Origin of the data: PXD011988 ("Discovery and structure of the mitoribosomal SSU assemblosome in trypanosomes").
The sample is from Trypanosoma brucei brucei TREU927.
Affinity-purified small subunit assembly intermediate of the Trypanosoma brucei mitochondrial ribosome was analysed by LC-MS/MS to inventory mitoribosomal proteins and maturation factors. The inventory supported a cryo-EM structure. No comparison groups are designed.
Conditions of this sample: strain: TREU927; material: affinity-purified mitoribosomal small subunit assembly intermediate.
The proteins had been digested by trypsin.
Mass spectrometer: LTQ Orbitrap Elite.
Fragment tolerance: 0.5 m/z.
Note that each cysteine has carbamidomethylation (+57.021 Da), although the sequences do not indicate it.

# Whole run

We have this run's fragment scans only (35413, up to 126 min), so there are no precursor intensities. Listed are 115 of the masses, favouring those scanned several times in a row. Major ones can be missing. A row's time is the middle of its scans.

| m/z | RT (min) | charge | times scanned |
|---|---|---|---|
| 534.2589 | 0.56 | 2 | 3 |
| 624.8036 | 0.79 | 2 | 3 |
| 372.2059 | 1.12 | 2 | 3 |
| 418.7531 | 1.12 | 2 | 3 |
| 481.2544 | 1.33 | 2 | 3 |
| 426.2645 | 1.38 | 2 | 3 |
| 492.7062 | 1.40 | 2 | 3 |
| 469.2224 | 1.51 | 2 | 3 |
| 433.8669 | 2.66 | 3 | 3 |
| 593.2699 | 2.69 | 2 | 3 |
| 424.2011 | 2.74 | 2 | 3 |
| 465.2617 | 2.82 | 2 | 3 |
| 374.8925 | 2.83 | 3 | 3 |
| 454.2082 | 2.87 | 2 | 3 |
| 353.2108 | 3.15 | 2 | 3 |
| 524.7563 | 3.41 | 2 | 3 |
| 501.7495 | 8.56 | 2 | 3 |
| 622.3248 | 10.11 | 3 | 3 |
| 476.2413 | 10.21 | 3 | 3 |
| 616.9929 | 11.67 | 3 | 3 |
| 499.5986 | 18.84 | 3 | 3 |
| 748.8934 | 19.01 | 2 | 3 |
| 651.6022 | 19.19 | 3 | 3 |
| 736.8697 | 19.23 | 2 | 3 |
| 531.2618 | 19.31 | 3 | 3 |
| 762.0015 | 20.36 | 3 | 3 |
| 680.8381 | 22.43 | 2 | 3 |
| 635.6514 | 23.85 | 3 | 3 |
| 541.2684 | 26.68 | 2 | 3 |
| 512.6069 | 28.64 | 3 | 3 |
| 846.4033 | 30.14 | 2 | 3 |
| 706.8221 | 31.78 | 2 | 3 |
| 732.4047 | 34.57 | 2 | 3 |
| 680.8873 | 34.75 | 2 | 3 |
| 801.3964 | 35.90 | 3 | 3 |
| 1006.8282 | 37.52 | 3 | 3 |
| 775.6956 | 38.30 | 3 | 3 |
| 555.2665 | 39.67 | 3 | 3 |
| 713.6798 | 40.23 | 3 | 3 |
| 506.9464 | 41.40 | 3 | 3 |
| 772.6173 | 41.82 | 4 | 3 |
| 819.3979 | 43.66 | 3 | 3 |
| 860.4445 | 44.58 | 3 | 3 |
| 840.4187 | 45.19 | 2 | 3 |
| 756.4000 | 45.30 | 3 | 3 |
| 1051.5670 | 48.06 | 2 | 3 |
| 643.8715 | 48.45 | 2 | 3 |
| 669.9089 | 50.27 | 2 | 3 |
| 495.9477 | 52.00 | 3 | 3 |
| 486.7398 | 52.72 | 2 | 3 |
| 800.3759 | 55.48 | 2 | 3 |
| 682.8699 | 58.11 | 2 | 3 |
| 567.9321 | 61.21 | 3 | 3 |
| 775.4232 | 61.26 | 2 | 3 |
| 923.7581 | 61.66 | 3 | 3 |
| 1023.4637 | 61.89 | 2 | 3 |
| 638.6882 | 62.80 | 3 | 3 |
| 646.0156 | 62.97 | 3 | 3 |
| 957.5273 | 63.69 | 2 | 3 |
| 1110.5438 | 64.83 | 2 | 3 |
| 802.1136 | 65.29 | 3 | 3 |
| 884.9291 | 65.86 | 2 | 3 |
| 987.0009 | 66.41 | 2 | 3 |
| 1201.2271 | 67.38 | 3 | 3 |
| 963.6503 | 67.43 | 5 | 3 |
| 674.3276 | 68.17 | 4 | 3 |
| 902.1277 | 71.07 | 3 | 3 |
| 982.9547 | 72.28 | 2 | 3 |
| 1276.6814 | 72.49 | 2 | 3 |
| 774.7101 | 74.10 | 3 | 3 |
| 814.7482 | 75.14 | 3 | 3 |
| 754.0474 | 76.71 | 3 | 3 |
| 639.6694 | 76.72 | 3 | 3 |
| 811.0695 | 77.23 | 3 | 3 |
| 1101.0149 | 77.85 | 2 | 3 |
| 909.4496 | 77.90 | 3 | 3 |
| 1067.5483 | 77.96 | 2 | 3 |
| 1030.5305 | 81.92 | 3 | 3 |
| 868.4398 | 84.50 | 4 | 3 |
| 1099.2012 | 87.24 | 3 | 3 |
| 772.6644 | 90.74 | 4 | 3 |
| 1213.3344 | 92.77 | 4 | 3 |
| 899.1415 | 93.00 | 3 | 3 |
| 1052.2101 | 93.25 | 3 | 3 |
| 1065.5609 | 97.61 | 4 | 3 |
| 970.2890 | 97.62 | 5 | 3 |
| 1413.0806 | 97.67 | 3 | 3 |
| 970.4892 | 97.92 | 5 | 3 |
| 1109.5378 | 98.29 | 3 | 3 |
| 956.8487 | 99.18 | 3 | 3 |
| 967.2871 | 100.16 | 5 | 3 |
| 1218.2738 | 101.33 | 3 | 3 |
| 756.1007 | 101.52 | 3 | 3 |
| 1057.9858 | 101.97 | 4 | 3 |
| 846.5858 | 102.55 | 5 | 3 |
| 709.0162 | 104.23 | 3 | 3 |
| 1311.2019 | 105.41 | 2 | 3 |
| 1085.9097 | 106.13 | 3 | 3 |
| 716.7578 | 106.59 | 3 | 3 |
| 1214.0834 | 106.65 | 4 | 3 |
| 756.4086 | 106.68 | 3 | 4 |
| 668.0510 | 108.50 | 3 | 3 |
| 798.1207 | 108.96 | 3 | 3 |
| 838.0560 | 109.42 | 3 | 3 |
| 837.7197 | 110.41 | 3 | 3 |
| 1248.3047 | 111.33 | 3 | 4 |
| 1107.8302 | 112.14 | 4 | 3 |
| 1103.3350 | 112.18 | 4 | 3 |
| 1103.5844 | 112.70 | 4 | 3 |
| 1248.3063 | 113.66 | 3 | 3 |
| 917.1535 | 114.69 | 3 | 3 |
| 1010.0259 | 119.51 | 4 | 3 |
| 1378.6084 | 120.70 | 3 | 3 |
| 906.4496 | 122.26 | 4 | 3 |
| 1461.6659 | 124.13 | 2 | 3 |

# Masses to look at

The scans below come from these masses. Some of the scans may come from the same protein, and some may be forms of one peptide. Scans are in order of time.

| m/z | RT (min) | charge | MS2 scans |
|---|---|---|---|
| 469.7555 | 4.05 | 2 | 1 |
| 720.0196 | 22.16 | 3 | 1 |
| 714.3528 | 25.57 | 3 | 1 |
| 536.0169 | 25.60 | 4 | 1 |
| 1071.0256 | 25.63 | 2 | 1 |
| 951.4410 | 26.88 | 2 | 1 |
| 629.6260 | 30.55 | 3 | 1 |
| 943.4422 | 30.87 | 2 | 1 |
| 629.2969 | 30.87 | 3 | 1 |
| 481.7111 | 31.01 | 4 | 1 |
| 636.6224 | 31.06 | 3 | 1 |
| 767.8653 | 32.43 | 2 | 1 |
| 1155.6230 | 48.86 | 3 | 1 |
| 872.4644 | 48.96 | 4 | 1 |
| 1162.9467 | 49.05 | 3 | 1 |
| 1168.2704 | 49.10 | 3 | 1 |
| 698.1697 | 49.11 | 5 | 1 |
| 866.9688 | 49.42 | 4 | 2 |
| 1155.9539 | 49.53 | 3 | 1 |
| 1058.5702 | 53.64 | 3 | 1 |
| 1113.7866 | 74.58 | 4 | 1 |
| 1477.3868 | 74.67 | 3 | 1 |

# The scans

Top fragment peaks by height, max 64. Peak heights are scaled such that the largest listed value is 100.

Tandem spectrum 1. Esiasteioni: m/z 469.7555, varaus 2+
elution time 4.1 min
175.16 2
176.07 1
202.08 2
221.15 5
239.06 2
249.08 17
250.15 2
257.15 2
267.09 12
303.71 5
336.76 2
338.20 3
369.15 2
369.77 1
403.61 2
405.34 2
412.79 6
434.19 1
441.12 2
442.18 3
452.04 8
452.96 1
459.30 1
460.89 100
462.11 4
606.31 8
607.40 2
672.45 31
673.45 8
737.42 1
Assignments: y1 at 175.16, a2 at 239.06, b2-H2O at 249.08, b2 at 267.09, precursor-H2O(2+) at 460.89, y6 at 672.45, y6+i at 673.45
Best hit: EHPISVTR
Reliability: probable
Not ruled out: nothing close
Protein: KOW domain-containing protein (Tb03.30P12.320, Q57ZE0)

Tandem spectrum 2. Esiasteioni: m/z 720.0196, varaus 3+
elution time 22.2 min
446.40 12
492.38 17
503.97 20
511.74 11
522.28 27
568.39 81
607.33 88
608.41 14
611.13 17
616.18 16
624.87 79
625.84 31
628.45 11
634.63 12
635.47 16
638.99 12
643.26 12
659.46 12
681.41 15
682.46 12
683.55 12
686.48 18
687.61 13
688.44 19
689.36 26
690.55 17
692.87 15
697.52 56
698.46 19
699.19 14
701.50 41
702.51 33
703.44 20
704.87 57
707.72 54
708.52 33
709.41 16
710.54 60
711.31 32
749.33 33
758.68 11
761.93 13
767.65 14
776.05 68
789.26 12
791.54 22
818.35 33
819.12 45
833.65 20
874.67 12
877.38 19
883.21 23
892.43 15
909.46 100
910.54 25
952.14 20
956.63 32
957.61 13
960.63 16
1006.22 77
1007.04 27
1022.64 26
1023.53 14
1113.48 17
Assignments: b4 at 492.38, b9(2+) at 503.97, y4 at 522.28, b10(2+) at 568.39, b5 at 607.33, b5+i at 608.41, b11(2+) at 624.87, y5 at 635.47, b12(2+) at 704.87, y6 at 749.33, b13(2+) at 761.93, y13(2+) at 776.05, b7 at 791.54, b14(2+) at 818.35, y14(2+) at 833.65, y15(2+) or b15(2+) at 883.21, b8 or y7-NH3 at 892.43, y7 at 909.46, y7+i at 910.54, b16(2+) at 956.63, b17(2+) at 1006.22, y8 at 1022.64, y8+i at 1023.53
Best hit: VRHVDPSTNEICNIEM(ox)VK isolated at M+1
Reliability: confident
Not ruled out: nothing close
Protein: KOW domain-containing protein (Tb03.30P12.320, Q57ZE0)

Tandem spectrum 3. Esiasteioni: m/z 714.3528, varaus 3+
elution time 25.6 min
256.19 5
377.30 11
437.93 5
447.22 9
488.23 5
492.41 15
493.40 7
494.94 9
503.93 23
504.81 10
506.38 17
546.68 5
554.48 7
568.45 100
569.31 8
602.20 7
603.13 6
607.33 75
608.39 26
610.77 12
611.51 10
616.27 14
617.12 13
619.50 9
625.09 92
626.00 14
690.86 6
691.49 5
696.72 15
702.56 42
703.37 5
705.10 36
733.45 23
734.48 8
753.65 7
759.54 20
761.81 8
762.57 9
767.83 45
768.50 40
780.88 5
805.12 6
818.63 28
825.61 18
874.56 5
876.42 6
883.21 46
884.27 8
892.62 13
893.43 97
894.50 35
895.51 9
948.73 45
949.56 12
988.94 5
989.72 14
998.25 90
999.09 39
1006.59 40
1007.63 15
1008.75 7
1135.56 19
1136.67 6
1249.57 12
Assignments: b2 at 256.19, y3 at 377.30, y7(2+) or b8(2+) at 447.22, y4-H2O at 488.23, b4 at 492.41, b4+i at 493.40, b9(2+) or y8(2+) at 503.93, y4 at 506.38, y9(2+) or b10(2+) at 568.45, b5 at 607.33, b5+i at 608.39, y5 at 619.50, b11(2+) at 625.09, b12(2+) at 705.10, y6 at 733.45, y6+i at 734.48, b13(2+) at 761.81, y13(2+) at 767.83, b14(2+) at 818.63, y14(2+) at 825.61, y7-NH3 at 876.42, b15(2+) at 883.21, b8 at 892.62, y7 at 893.43, y7+i at 894.50, b16(2+) at 948.73, b17-H2O(2+) at 988.94, b17(2+) at 998.25, y8 or b9 at 1006.59, y9 or b10 at 1135.56, y10 at 1249.57
Best hit: VRHVDPSTNEICNIEMVK
Reliability: confident
Not ruled out: nothing close
Protein: KOW domain-containing protein (Tb03.30P12.320, Q57ZE0)

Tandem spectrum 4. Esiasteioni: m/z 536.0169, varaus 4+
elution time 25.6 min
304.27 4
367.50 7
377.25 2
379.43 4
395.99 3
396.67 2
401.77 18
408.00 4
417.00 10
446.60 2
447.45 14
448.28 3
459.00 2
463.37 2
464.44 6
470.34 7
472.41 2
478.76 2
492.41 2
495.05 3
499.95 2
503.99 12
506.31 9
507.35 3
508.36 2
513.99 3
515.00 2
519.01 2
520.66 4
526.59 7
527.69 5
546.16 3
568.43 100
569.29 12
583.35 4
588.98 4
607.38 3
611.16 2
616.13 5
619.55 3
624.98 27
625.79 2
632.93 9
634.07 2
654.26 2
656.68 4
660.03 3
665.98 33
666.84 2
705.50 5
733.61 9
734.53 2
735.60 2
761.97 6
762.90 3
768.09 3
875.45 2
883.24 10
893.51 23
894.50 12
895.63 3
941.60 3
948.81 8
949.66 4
Same neutral mass as scan 3, at another charge and at about the same time. Recurring here: that scan's b15(2+), b16(2+), y3, y4, y5, y6, y7 and y13(2+).
Assignments: y3 at 377.25, b11(3+) at 417.00, b4 at 492.41, b9(2+) or y8(2+) at 503.99, y4 at 506.31, y4+i at 507.35, y9(2+) or b10(2+) at 568.43, b5 at 607.38, y5 at 619.55, b11(2+) at 624.98, b16(3+) at 632.93, b17(3+) at 665.98, y6 at 733.61, y6+i at 734.53, b13(2+) at 761.97, y13(2+) at 768.09, b15(2+) at 883.24, y7 at 893.51, y7+i at 894.50, b16(2+) at 948.81
Best hit: VRHVDPSTNEICNIEMVK
Reliability: confident
Not ruled out: nothing close
Protein: KOW domain-containing protein (Tb03.30P12.320, Q57ZE0)

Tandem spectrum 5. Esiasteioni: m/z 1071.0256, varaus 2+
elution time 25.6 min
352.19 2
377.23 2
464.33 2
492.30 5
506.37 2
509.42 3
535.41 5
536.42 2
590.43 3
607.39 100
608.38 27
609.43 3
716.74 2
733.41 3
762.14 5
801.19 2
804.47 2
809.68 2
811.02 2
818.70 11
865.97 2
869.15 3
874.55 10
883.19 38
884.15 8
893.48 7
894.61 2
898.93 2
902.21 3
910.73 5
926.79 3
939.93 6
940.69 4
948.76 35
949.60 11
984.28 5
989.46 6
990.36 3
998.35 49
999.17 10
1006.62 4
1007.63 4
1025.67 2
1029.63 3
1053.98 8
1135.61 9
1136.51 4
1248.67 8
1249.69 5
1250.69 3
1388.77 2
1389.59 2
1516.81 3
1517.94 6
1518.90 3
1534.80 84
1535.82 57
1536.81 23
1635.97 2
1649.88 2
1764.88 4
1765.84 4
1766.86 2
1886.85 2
Same neutral mass as scan 3, in a different charge state and at about the same time. Recurring here: scan 3's b14(2+), b15(2+), b16(2+), b17(2+), y3, y4, y6 and y7.
Assignments: y3 at 377.23, a4 at 464.33, b4 at 492.30, y4 at 506.37, b5-NH3 at 590.43, b5 at 607.39, b5+i at 608.38, y6 at 733.41, b14(2+) at 818.70, y15-H2O(2+) at 865.97, b8-H2O at 874.55, b15(2+) at 883.19, y7 at 893.48, y7+i at 894.61, b16(2+) at 948.76, b17(2+) at 998.35, y9 or b10 at 1135.61, b11 at 1248.67, y13-H2O at 1516.81, y13 at 1534.80, y13+i at 1535.82, b14 at 1635.97, y14 at 1649.88, b15 at 1764.88, b15+i at 1765.84
Best hit: VRHVDPSTNEICNIEMVK
Reliability: confident
Not ruled out: nothing close
Protein: KOW domain-containing protein (Tb03.30P12.320, Q57ZE0)

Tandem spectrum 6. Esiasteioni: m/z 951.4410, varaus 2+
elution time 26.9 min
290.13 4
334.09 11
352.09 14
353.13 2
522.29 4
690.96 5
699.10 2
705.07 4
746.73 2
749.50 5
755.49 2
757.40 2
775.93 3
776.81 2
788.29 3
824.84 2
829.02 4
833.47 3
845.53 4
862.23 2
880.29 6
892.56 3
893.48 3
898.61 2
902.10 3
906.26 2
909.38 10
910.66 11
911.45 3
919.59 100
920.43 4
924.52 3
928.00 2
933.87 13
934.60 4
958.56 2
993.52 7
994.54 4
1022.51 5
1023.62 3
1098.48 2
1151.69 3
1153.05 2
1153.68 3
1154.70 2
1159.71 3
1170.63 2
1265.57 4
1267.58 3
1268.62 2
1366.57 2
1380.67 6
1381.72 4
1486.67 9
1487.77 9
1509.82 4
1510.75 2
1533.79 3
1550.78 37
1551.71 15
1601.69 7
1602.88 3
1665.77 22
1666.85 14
Assignments: b3-H2O at 334.09, b3 at 352.09, b3+i at 353.13, y4 at 522.29, y6 at 749.50, y13(2+) at 775.93, y14(2+) at 833.47, b8 at 880.29, y7 at 909.38, b9 at 993.52, b9+i at 994.54, y8 at 1022.51, y8+i at 1023.62, y9 at 1151.69, y10 at 1265.57, b11 at 1267.58, b11+i at 1268.62, y11 at 1366.57, b12 at 1380.67, b12+i at 1381.72, b13 at 1509.82, b13+i at 1510.75, y13-NH3 at 1533.79, y13 at 1550.78, y13+i at 1551.71, y14 at 1665.77, y14+i at 1666.85
Best hit: HVDPSTNEICNIEM(ox)VK
Reliability: confident
Not ruled out: nothing close
Protein: KOW domain-containing protein (Tb03.30P12.320, Q57ZE0)

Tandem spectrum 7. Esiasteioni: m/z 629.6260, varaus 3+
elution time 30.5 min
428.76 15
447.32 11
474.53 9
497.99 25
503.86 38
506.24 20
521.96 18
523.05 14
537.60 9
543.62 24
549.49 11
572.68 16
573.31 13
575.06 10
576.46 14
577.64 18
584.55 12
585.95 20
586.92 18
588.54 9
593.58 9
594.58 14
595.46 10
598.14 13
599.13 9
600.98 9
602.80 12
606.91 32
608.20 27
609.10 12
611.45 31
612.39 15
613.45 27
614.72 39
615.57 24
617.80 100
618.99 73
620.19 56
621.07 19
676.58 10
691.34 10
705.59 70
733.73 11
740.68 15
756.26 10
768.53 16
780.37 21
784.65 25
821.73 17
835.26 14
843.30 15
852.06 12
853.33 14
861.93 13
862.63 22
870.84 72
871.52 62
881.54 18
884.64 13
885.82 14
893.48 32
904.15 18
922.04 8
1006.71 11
Relative to scan 3, this peptide measures about 254.18 Da lighter. Recurring here: scan 3's y4 and y7. Shifted by that mass, divided by the ion's charge: scan 3's b11(2+) to 497.99 (b9(2+) here), b12(2+) to 577.64 (b10(2+) here), b14(2+) to 691.34 (b12(2+) here), b17(2+) to 870.84 (b15(2+) here).
Assignments: b9(2+) at 497.99, y8(2+) at 503.86, y4 at 506.24, b10(2+) at 577.64, y11(2+) at 676.58, b12(2+) at 691.34, y13(2+) at 768.53, b15(2+) at 870.84, y7 at 893.48
Best hit: HVDPSTN(deam)EICNIEMVK
Reliability: probable
Not ruled out: nothing close
Protein: KOW domain-containing protein (Tb03.30P12.320, Q57ZE0)

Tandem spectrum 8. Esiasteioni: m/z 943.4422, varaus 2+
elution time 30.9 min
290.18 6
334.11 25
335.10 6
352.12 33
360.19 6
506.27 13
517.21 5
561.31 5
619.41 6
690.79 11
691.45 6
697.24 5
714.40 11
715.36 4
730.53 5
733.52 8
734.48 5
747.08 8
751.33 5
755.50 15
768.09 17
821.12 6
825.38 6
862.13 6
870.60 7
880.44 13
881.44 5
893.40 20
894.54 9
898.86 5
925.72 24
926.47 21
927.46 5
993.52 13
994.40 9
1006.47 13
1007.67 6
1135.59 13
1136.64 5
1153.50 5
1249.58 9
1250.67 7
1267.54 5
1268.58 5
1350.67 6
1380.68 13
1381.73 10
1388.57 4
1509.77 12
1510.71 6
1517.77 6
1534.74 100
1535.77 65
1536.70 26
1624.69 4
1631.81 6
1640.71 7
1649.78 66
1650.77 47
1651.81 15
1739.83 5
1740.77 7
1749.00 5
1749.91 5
Compared with scan 7, this peptide measures about 0.99 Da lighter. The peaks in common include scan 7's y4, y7 and y13(2+).
Assignments: b3-H2O at 334.11, b3 at 352.12, y3-NH3 at 360.19, y4 at 506.27, y5 at 619.41, b12(2+) at 690.79, y6 at 733.52, y6+i at 734.48, b7 at 751.33, b13(2+) at 755.50, y13(2+) at 768.09, y14(2+) at 825.38, b8 at 880.44, b8+i at 881.44, y7 at 893.40, y7+i at 894.54, b9 at 993.52, b9+i at 994.40, y8 at 1006.47, y8+i at 1007.67, y9 at 1135.59, b10 at 1153.50, y10 at 1249.58, b11 at 1267.54, b11+i at 1268.58, y11 at 1350.67, b12 at 1380.68, b12+i at 1381.73, b13 at 1509.77, b13+i at 1510.71, y13-NH3 at 1517.77, y13 at 1534.74, y13+i at 1535.77, y14-H2O at 1631.81, b14 at 1640.71, y14 at 1649.78, y14+i at 1650.77, b15 at 1739.83
Best hit: HVDPSTNEICNIEMVK
Reliability: confident
Not ruled out: nothing close
Protein: KOW domain-containing protein (Tb03.30P12.320, Q57ZE0)

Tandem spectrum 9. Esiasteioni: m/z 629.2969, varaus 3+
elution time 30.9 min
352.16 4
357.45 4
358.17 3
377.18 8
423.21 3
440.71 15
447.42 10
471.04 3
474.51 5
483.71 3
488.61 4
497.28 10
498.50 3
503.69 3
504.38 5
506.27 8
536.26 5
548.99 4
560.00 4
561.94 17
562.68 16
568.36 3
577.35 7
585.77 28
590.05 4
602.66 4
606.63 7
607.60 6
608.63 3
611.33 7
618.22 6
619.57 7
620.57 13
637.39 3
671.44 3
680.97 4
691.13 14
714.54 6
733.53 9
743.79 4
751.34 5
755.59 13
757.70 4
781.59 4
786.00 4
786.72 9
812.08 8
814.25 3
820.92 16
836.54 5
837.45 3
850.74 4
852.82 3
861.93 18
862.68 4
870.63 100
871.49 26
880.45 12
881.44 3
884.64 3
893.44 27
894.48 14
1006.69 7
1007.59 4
The same neutral mass as scan 8, at another charge and at about the same time. The peaks in common include scan 8's b7, b8, b12(2+), b13(2+), y4, y6, y7 and y8.
Assignments: b3 at 352.16, y3 at 377.18, b8(2+) at 440.71, y7(2+) at 447.42, b9(2+) at 497.28, y4 at 506.27, b5 at 536.26, b6 at 637.39, b12(2+) at 691.13, y6 at 733.53, b7 at 751.34, b13(2+) at 755.59, b14(2+) at 820.92, b15(2+) at 870.63, b8 at 880.45, b8+i at 881.44, y7 at 893.44, y7+i at 894.48, y8 at 1006.69, y8+i at 1007.59
Best hit: HVDPSTNEICNIEMVK
Reliability: confident
Not ruled out: nothing close
Protein: KOW domain-containing protein (Tb03.30P12.320, Q57ZE0)

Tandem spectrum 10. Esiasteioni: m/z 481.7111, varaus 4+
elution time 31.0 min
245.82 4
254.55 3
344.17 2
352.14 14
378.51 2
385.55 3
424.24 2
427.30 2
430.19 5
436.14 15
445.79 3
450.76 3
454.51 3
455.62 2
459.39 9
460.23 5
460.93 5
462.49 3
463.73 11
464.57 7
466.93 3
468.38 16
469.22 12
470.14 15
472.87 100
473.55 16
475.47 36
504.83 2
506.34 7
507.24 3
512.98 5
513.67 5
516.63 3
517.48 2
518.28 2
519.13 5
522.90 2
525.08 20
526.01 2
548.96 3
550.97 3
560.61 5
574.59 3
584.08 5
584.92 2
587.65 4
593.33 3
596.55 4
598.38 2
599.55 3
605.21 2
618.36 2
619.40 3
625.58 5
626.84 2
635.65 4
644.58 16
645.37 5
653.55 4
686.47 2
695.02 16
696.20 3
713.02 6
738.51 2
Assignments: b3 at 352.14, y4 at 506.34, y10(2+) or b11-H2O(2+) at 644.58, y11(2+) at 695.02
Best hit: HVDPSTNEICNIEMVK with a calcium ion in place of two protons (+37.947 Da) (unlocalised)
Reliability: probable
Not ruled out: nothing close
Protein: KOW domain-containing protein (Tb03.30P12.320, Q57ZE0)

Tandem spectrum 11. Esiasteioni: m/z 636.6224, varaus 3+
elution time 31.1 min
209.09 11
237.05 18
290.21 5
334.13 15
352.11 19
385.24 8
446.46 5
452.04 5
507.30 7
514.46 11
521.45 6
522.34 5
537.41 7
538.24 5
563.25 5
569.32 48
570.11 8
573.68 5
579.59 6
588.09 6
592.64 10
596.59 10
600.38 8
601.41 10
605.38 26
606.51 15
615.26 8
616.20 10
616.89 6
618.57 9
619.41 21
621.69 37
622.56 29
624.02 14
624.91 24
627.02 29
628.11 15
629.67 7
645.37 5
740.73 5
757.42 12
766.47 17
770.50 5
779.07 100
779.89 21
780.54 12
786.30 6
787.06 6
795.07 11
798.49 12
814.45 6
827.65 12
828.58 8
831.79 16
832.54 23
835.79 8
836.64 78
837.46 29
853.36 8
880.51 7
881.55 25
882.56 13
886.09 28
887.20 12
Relative to scan 8, this peptide measures about 21.98 Da heavier. Shared peaks include that scan's b3 and y5. Moved by the same mass, divided by the ion's charge: that scan's b13(2+) to 766.47, y13(2+) to 779.07, y14(2+) to 836.64.
Assignments: a2 at 209.09, b2 at 237.05, b3-H2O at 334.13, b3 at 352.11, y5 at 619.41, b11(2+) at 645.37, b13-H2O(2+) at 757.42, b13(2+) at 766.47, y13(2+) at 779.07, b14(2+) at 831.79, y14(2+) at 836.64, b15(2+) at 881.55, y15(2+) at 886.09
Best hit: HVDPSTNEICNIEMVK plus a sodium ion in place of a proton (+21.982 Da), site not determined
Reliability: probable
Not ruled out: nothing close
Protein: KOW domain-containing protein (Tb03.30P12.320, Q57ZE0)

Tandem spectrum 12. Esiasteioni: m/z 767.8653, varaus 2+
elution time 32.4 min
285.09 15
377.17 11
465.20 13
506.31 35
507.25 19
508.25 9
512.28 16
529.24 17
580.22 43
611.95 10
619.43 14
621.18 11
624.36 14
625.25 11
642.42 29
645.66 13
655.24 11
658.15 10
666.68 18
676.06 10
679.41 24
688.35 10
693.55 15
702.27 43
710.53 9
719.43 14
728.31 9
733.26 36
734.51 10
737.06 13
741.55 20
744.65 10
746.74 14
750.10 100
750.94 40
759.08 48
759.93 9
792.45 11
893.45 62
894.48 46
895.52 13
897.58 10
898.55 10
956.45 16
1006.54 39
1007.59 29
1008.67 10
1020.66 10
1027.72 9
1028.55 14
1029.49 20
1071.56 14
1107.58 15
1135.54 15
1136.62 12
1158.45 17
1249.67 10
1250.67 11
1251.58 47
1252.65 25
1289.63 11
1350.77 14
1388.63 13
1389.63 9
Against scan 9, this peptide measures about 351.15 Da lighter. Shared peaks include scan 9's y3, y4, y6, y7 and y8. Moved by the same mass: that scan's b8 to 529.24 (b5 here).
Assignments: y3 at 377.17, y4 at 506.31, b5-NH3 at 512.28, b5 at 529.24, y5 at 619.43, b6-H2O at 624.36, b6 at 642.42, y11(2+) at 676.06, y12(2+) at 719.43, y6 at 733.26, precursor-H2O(2+) at 759.08, y7 at 893.45, y8 at 1006.54, y8+i at 1007.59, b9 at 1029.49, y9 at 1135.54, y9+i at 1136.62, b10 at 1158.45, y10 at 1249.67, b11 at 1289.63, y11 at 1350.77, b12 at 1388.63, b12+i at 1389.63
Best hit: PSTNEICNIEMVK
Reliability: confident
Not ruled out: nothing close
Protein: KOW domain-containing protein (Tb03.30P12.320, Q57ZE0)

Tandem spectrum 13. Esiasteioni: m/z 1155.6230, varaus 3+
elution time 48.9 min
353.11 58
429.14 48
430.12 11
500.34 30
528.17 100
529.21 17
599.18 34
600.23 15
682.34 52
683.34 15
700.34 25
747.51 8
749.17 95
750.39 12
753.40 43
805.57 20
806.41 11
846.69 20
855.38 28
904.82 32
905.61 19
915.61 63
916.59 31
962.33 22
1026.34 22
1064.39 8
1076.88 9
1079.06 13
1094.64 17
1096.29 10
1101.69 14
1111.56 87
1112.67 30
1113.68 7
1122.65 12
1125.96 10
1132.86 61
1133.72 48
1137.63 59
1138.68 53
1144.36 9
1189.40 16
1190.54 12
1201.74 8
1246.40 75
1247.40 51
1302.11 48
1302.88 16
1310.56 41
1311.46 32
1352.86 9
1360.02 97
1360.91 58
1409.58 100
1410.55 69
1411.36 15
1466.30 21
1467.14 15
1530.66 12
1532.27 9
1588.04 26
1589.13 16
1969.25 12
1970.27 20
Assignments: y12(2+) at 700.34, b6 at 747.51, y13(2+) at 749.17, y14(2+) at 805.57, y15(2+) at 855.38, y16(2+) at 904.82, y17(2+) at 962.33, y18(2+) at 1026.34, y9-H2O at 1094.64, y29(3+) at 1101.69, y20(2+) at 1132.86, y21(2+) at 1189.40, b10 at 1201.74, y22(2+) at 1246.40, y23(2+) at 1310.56, y24(2+) at 1360.02, y25(2+) at 1409.58, y26(2+) at 1466.30, y27(2+) at 1530.66, b27(2+) at 1532.27, b17 at 1969.25
Best hit: YKNEIVVQNINVQDVVIPASESRPEQIVQR
Reliability: confident
Not ruled out: nothing close
Protein: KOW domain-containing protein (Tb03.30P12.320, Q57ZE0)

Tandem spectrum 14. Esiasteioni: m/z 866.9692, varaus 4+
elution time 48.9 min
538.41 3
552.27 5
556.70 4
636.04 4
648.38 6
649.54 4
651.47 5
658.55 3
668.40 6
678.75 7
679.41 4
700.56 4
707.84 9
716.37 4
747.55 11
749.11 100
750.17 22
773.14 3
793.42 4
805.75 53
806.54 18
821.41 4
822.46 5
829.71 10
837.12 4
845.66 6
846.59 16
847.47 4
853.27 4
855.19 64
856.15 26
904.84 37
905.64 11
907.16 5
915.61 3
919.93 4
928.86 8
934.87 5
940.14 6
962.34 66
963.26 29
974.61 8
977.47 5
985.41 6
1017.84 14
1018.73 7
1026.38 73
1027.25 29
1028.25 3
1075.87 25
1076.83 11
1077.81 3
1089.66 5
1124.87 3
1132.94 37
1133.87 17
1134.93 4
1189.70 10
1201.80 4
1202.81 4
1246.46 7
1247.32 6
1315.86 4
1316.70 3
The same neutral mass as scan 13, in a different charge state and at about the same time. Recurring here: that scan's y13(2+), y14(2+), y15(2+), y16(2+), y17(2+), y18(2+), y20(2+) and y22(2+).
Assignments: b5 at 648.38, b12(2+) at 707.84, b6 at 747.55, y13(2+) at 749.11, y14(2+) at 805.75, b14(2+) at 829.71, b7 at 846.59, b7+i at 847.47, y15(2+) at 855.19, y16(2+) at 904.84, y17(2+) at 962.34, b8 at 974.61, y18(2+) at 1026.38, y19(2+) at 1075.87, y20(2+) at 1132.94, b10 at 1201.80, y22(2+) at 1246.46, b11 at 1315.86, b11+i at 1316.70
Best hit: YKNEIVVQNINVQDVVIPASESRPEQIVQR
Reliability: confident
Not ruled out: nothing close
Protein: KOW domain-containing protein (Tb03.30P12.320, Q57ZE0)

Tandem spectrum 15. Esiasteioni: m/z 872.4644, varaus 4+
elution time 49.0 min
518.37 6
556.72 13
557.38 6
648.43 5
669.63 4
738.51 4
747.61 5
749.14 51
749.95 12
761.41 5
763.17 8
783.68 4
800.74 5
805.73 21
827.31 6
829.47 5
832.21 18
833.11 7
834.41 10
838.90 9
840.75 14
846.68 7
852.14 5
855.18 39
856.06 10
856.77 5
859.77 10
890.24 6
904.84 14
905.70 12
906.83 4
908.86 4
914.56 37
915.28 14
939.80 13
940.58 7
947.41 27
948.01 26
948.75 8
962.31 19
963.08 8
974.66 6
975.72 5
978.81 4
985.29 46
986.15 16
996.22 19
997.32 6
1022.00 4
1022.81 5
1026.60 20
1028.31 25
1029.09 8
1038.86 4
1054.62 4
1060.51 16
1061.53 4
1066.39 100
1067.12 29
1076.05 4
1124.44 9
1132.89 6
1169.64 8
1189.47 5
Assignments: -
Best hit: none found

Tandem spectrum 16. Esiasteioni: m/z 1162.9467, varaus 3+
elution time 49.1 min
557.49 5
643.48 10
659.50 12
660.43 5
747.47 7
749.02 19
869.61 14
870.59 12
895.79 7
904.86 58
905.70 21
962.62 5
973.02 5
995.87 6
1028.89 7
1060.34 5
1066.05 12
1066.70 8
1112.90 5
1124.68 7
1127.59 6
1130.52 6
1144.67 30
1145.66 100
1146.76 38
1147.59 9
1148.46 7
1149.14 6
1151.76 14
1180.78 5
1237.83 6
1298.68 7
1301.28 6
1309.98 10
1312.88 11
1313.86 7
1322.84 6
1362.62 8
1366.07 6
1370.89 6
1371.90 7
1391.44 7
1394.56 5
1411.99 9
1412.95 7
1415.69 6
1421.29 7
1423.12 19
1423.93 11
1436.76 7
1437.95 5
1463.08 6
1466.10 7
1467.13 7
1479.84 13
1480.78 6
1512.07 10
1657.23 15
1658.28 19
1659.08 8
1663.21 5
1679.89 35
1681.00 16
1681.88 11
Assignments: y5 at 643.48, y13(2+) at 749.02, y7 at 869.61, y16(2+) at 904.86, y28(3+) at 1066.05, b23(2+) at 1309.98, b25(2+) at 1423.12, b12 at 1436.76, b12+i at 1437.95, y26(2+) at 1466.10, y13-NH3 at 1479.84, y13-NH3+i at 1480.78, b29(2+) at 1657.23, b14 at 1679.89, b14+i at 1681.00
Best hit: YKNEIVVQNINVQDVVIPASESRPEQIVQR + a sodium ion in place of a proton (+21.982 Da) (site open)
Reliability: possible
Not ruled out: nothing close
Protein: KOW domain-containing protein (Tb03.30P12.320, Q57ZE0), if the peptide is right

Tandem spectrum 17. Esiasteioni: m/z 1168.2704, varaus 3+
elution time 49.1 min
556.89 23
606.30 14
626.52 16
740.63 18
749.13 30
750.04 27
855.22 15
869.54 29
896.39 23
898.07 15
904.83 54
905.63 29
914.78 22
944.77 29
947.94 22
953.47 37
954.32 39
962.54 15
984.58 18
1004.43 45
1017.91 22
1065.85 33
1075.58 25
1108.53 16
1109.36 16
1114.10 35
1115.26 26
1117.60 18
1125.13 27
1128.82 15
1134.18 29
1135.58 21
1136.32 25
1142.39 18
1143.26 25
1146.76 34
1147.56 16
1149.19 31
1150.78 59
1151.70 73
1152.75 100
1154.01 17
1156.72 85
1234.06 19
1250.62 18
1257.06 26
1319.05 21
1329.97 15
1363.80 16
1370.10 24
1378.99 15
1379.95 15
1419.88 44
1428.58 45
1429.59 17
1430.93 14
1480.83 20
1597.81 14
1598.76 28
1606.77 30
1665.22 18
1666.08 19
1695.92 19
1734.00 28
Assignments: y9(2+) at 556.89, y13(2+) at 749.13, y15(2+) at 855.22, y7 at 869.54, b15(2+) at 898.07, y16(2+) at 904.83, b16(2+) at 947.94, b25(3+) at 954.32, b17(2+) at 1004.43, y29(3+) at 1114.10, y20(2+) at 1151.70, y24(2+) at 1378.99, y25(2+) at 1428.58, b25(2+) at 1430.93, y28(2+) at 1606.77, b29(2+) at 1665.22, b14 at 1695.92
Best hit: YKNEIVVQNINVQDVVIPASESRPEQIVQR with a calcium ion in place of two protons (+37.947 Da); the site is not settled
Reliability: possible
Not ruled out: nothing close
Protein: KOW domain-containing protein (Tb03.30P12.320, Q57ZE0), if the peptide is right

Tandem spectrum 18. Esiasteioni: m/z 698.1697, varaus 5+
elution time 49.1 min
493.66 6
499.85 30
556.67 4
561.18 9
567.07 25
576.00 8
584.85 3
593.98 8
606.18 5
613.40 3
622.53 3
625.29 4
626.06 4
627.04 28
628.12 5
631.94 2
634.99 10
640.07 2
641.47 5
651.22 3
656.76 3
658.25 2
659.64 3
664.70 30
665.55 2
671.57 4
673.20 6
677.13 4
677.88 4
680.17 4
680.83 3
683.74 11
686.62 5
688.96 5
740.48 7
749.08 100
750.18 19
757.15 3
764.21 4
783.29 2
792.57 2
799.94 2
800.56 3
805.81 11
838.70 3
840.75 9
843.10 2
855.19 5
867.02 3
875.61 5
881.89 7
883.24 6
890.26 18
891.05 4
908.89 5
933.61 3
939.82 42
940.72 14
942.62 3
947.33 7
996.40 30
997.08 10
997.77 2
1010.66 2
Assignments: -
Best hit: no peptide assigned

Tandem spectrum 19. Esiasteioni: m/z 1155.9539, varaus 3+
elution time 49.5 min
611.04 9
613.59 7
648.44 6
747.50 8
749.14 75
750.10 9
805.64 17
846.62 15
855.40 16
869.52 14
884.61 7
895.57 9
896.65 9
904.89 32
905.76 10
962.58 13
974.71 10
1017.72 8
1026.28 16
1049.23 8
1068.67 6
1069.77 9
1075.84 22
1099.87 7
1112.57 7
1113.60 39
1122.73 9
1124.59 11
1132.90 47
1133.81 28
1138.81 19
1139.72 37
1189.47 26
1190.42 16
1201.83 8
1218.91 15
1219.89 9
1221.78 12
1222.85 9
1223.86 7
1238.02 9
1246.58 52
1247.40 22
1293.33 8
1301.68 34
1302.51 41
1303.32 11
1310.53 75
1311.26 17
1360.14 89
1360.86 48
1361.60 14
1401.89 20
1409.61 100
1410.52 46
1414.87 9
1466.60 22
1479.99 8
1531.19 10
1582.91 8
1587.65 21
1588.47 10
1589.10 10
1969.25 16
Assignments: b5 at 648.44, b6 at 747.50, b7 or y15-H2O(2+) at 846.62, y15(2+) at 855.40, y16(2+) at 904.89, y17(2+) at 962.58, b8 at 974.71, y18-H2O(2+) at 1017.72, b20(2+) at 1112.57, y9 at 1113.60, y20(2+) at 1132.90, y21(2+) at 1189.47, b10 at 1201.83, y22(2+) at 1246.58, y23-H2O(2+) at 1301.68, y23(2+) at 1310.53, y24(2+) at 1360.14, y25(2+) at 1409.61, b12 at 1414.87, y26(2+) at 1466.60, y27(2+) at 1531.19, y28(2+) at 1587.65, b17 at 1969.25
Best hit: YKNEIVVQNINVQDVVIPASESRPEQ(deam)IVQR
Reliability: unlikely
Not ruled out: YKNEIVVQNINVQDVVIPASESRPEQIVQ(deam)R - unlikely; YKNEIVVQNIN(deam)VQDVVIPASESRPEQIVQR - unlikely; YKNEIVVQNINVQ(deam)DVVIPASESRPEQIVQR - unlikely
The doubt is over which residue is modified.
Protein: KOW domain-containing protein (Tb03.30P12.320, Q57ZE0), if the peptide is right

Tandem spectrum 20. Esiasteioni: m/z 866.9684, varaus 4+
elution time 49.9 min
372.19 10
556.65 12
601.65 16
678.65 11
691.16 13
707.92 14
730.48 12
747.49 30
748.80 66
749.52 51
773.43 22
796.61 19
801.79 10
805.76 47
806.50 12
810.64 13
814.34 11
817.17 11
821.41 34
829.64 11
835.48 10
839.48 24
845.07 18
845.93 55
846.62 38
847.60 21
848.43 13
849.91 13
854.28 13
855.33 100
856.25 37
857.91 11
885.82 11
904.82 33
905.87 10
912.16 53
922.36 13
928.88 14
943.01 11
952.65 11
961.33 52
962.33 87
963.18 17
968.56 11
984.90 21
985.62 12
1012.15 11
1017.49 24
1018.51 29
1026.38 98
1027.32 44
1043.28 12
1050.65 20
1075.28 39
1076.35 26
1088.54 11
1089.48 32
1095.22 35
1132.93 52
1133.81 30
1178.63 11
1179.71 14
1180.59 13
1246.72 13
The same neutral mass as scan 13, at another charge. The peaks in common include scan 13's b6, y15(2+), y16(2+), y17(2+), y18(2+) and y20(2+).
Assignments: b10(2+) at 601.65, b12(2+) at 707.92, b6 at 747.49, b7 at 846.62, b7+i at 847.60, y15(2+) at 855.33, y16(2+) at 904.82, b16(2+) at 928.88, y17(2+) at 962.33, y18(2+) at 1026.38, b9 at 1088.54, y20(2+) at 1132.93
Best hit: YKNEIVVQNINVQDVVIPASESRPEQIVQR
Reliability: probable
Not ruled out: nothing close
Protein: KOW domain-containing protein (Tb03.30P12.320, Q57ZE0)

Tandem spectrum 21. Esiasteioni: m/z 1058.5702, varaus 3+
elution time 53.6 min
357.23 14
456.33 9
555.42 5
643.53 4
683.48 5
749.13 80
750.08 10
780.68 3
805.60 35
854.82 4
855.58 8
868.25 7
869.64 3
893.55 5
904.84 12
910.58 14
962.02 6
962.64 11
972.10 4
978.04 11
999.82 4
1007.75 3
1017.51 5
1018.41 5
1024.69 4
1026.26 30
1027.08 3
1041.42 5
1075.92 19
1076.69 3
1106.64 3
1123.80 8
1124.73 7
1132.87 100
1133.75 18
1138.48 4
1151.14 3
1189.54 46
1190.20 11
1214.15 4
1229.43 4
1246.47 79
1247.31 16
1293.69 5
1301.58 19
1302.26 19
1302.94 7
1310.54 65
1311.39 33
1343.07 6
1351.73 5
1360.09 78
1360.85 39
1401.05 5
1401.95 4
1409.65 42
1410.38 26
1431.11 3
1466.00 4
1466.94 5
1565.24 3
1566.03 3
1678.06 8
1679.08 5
Relative to scan 20, this peptide measures about 291.16 Da lighter. Shared peaks include that scan's y16(2+), y17(2+), y18(2+) and y20(2+). Shifted by that mass: that scan's b6 to 456.33 (b4 here), b7 to 555.42 (b5 here).
Assignments: b3 at 357.23, b4 at 456.33, b5 at 555.42, y5 at 643.53, b6 at 683.48, y13(2+) at 749.13, y14(2+) at 805.60, y7 at 869.64, b8-NH3 at 893.55, y16(2+) at 904.84, b8 at 910.58, y17(2+) at 962.02, b9 at 1024.69, y18(2+) at 1026.26, y19(2+) at 1075.92, b10-NH3 at 1106.64, y20(2+) at 1132.87, y21(2+) at 1189.54, y22(2+) at 1246.47, y23-H2O(2+) or y23-NH3(2+) at 1301.58, y23(2+) at 1310.54, y24(2+) at 1360.09, y25(2+) at 1409.65, b15 at 1678.06, b15+i at 1679.08
Best hit: NEIVVQNINVQDVVIPASESRPEQIVQR
Reliability: confident
Not ruled out: nothing close
Protein: KOW domain-containing protein (Tb03.30P12.320, Q57ZE0)

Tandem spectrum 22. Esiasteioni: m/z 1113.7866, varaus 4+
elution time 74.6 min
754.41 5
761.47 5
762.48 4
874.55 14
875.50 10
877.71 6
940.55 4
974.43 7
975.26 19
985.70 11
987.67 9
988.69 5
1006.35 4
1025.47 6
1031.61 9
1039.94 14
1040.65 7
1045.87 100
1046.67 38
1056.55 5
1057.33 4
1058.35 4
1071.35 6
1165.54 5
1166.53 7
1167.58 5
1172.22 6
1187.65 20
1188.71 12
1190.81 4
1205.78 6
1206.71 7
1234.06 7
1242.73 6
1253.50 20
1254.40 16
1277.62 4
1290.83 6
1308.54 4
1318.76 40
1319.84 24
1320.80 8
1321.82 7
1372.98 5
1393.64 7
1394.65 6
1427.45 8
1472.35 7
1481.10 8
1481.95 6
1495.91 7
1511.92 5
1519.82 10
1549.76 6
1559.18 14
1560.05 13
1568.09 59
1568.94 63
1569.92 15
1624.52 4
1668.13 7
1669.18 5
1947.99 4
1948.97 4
Assignments: y6 at 754.41, b7 at 761.47, b8 at 874.55, b8+i at 875.50, y8 at 940.55, b18(2+) at 985.70, b9 at 987.67, b9+i at 988.69, y28-H2O(3+) or y28-NH3(3+) at 1039.94, y28(3+) at 1045.87, y10-H2O at 1165.54, y10-NH3 at 1166.53, y10-NH3+i at 1167.58, b11 at 1205.78, b23(2+) at 1253.50, b12 at 1318.76, b12+i at 1319.84, y12 at 1393.64, y12+i at 1394.65, b14-NH3 at 1495.91, y28-H2O(2+) or y28-NH3(2+) at 1559.18, y28(2+) at 1568.09, y29(2+) at 1624.52, y30(2+) at 1668.13, y17 at 1947.99, y17+i at 1948.97
Best hit: RMSLESGILMSIPPVNDELEVGDPLKDTPIQDADEATYDR, carrying a sodium ion in place of a proton (+21.982 Da) at an undetermined site
Reliability: possible
Not ruled out: nothing close
Protein: KOW domain-containing protein (Tb03.30P12.320, Q57ZE0), if the peptide is right

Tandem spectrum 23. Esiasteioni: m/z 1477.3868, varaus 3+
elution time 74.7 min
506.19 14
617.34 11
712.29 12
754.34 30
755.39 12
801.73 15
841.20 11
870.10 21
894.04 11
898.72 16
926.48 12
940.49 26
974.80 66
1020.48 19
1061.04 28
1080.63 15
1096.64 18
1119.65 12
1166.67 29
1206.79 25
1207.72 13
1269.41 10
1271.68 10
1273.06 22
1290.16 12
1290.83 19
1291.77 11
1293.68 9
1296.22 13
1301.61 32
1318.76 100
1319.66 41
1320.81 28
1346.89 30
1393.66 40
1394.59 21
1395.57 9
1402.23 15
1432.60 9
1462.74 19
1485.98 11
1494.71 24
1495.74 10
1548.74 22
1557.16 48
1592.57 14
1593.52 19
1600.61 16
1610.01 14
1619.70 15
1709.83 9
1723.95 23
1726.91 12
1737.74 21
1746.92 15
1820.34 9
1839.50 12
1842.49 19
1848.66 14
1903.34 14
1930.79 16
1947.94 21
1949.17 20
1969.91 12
Assignments: b5 at 617.34, y6 at 754.34, y6+i at 755.39, y8 at 940.49, y17(2+) at 974.80, b35(3+) at 1269.41, b24(2+) at 1290.83, b12-NH3 at 1301.61, b12 at 1318.76, b12+i at 1319.66, y12 at 1393.66, y12+i at 1394.59, y13 at 1494.71, y13+i at 1495.74, y28(2+) at 1557.16, y15 at 1737.74, b35(2+) at 1903.34, y17 at 1947.94, b18 at 1969.91
Best hit: RMSLESGILMSIPPVNDELEVGDPLKDTPIQDADEATYDR
Reliability: probable
Not ruled out: nothing close
Protein: KOW domain-containing protein (Tb03.30P12.320, Q57ZE0)

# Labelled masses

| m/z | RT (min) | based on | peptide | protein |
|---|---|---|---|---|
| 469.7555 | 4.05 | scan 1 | EHPISVTR | Tb03.30P12.320 |
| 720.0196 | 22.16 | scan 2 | VRHVDPSTNEICNIEM(ox)VK isolated at M+1 | Tb03.30P12.320 |
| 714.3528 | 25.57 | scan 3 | VRHVDPSTNEICNIEMVK | Tb03.30P12.320 |
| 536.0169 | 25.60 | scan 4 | VRHVDPSTNEICNIEMVK | Tb03.30P12.320 |
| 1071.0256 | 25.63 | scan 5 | VRHVDPSTNEICNIEMVK | Tb03.30P12.320 |
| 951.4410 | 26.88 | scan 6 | HVDPSTNEICNIEM(ox)VK | Tb03.30P12.320 |
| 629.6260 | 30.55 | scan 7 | HVDPSTN(deam)EICNIEMVK | Tb03.30P12.320 |
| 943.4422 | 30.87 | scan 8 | HVDPSTNEICNIEMVK | Tb03.30P12.320 |
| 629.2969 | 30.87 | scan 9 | HVDPSTNEICNIEMVK | Tb03.30P12.320 |
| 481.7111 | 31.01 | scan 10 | HVDPSTNEICNIEMVK with a calcium ion in place of two protons (+37.947 Da) (unlocalised) | Tb03.30P12.320 |
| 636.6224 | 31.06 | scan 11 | HVDPSTNEICNIEMVK, carrying a sodium ion in place of a proton (+21.982 Da) at an undetermined site | Tb03.30P12.320 |
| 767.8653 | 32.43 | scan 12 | PSTNEICNIEMVK | Tb03.30P12.320 |
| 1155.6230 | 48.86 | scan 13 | YKNEIVVQNINVQDVVIPASESRPEQIVQR | Tb03.30P12.320 |
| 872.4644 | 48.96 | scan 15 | no label | - |
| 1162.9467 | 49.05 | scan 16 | YKNEIVVQNINVQDVVIPASESRPEQIVQR + a sodium ion in place of a proton (+21.982 Da) (site open) (only a guess) | Tb03.30P12.320, if the peptide is right |
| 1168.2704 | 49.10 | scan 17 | YKNEIVVQNINVQDVVIPASESRPEQIVQR with a calcium ion in place of two protons (+37.947 Da); the site is not settled (only a guess) | Tb03.30P12.320, if the peptide is right |
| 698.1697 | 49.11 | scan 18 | no label | - |
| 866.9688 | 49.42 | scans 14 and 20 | YKNEIVVQNINVQDVVIPASESRPEQIVQR | Tb03.30P12.320 |
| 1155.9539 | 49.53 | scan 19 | YKNEIVVQNINVQDVVIPASESRPEQ(deam)IVQR (only a guess) | Tb03.30P12.320, if the peptide is right |
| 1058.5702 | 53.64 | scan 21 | NEIVVQNINVQDVVIPASESRPEQIVQR | Tb03.30P12.320 |
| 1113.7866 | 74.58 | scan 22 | RMSLESGILMSIPPVNDELEVGDPLKDTPIQDADEATYDR with a sodium ion in place of a proton (+21.982 Da); the site is not settled (only a guess) | Tb03.30P12.320, if the peptide is right |
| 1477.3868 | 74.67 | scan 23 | RMSLESGILMSIPPVNDELEVGDPLKDTPIQDADEATYDR | Tb03.30P12.320 |

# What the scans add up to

- Scans 1, 2, 3, 4, 5, 6, 7, 8, 9, 10, 11, 12, 13, 14, 20, 21 and 23: 7 peptides of KOW domain-containing protein (Tb03.30P12.320, Q57ZE0). These scans cover residues 171-226 and 239-278 of its 412 residues. Scans 16, 17, 19 and 22 may belong here too.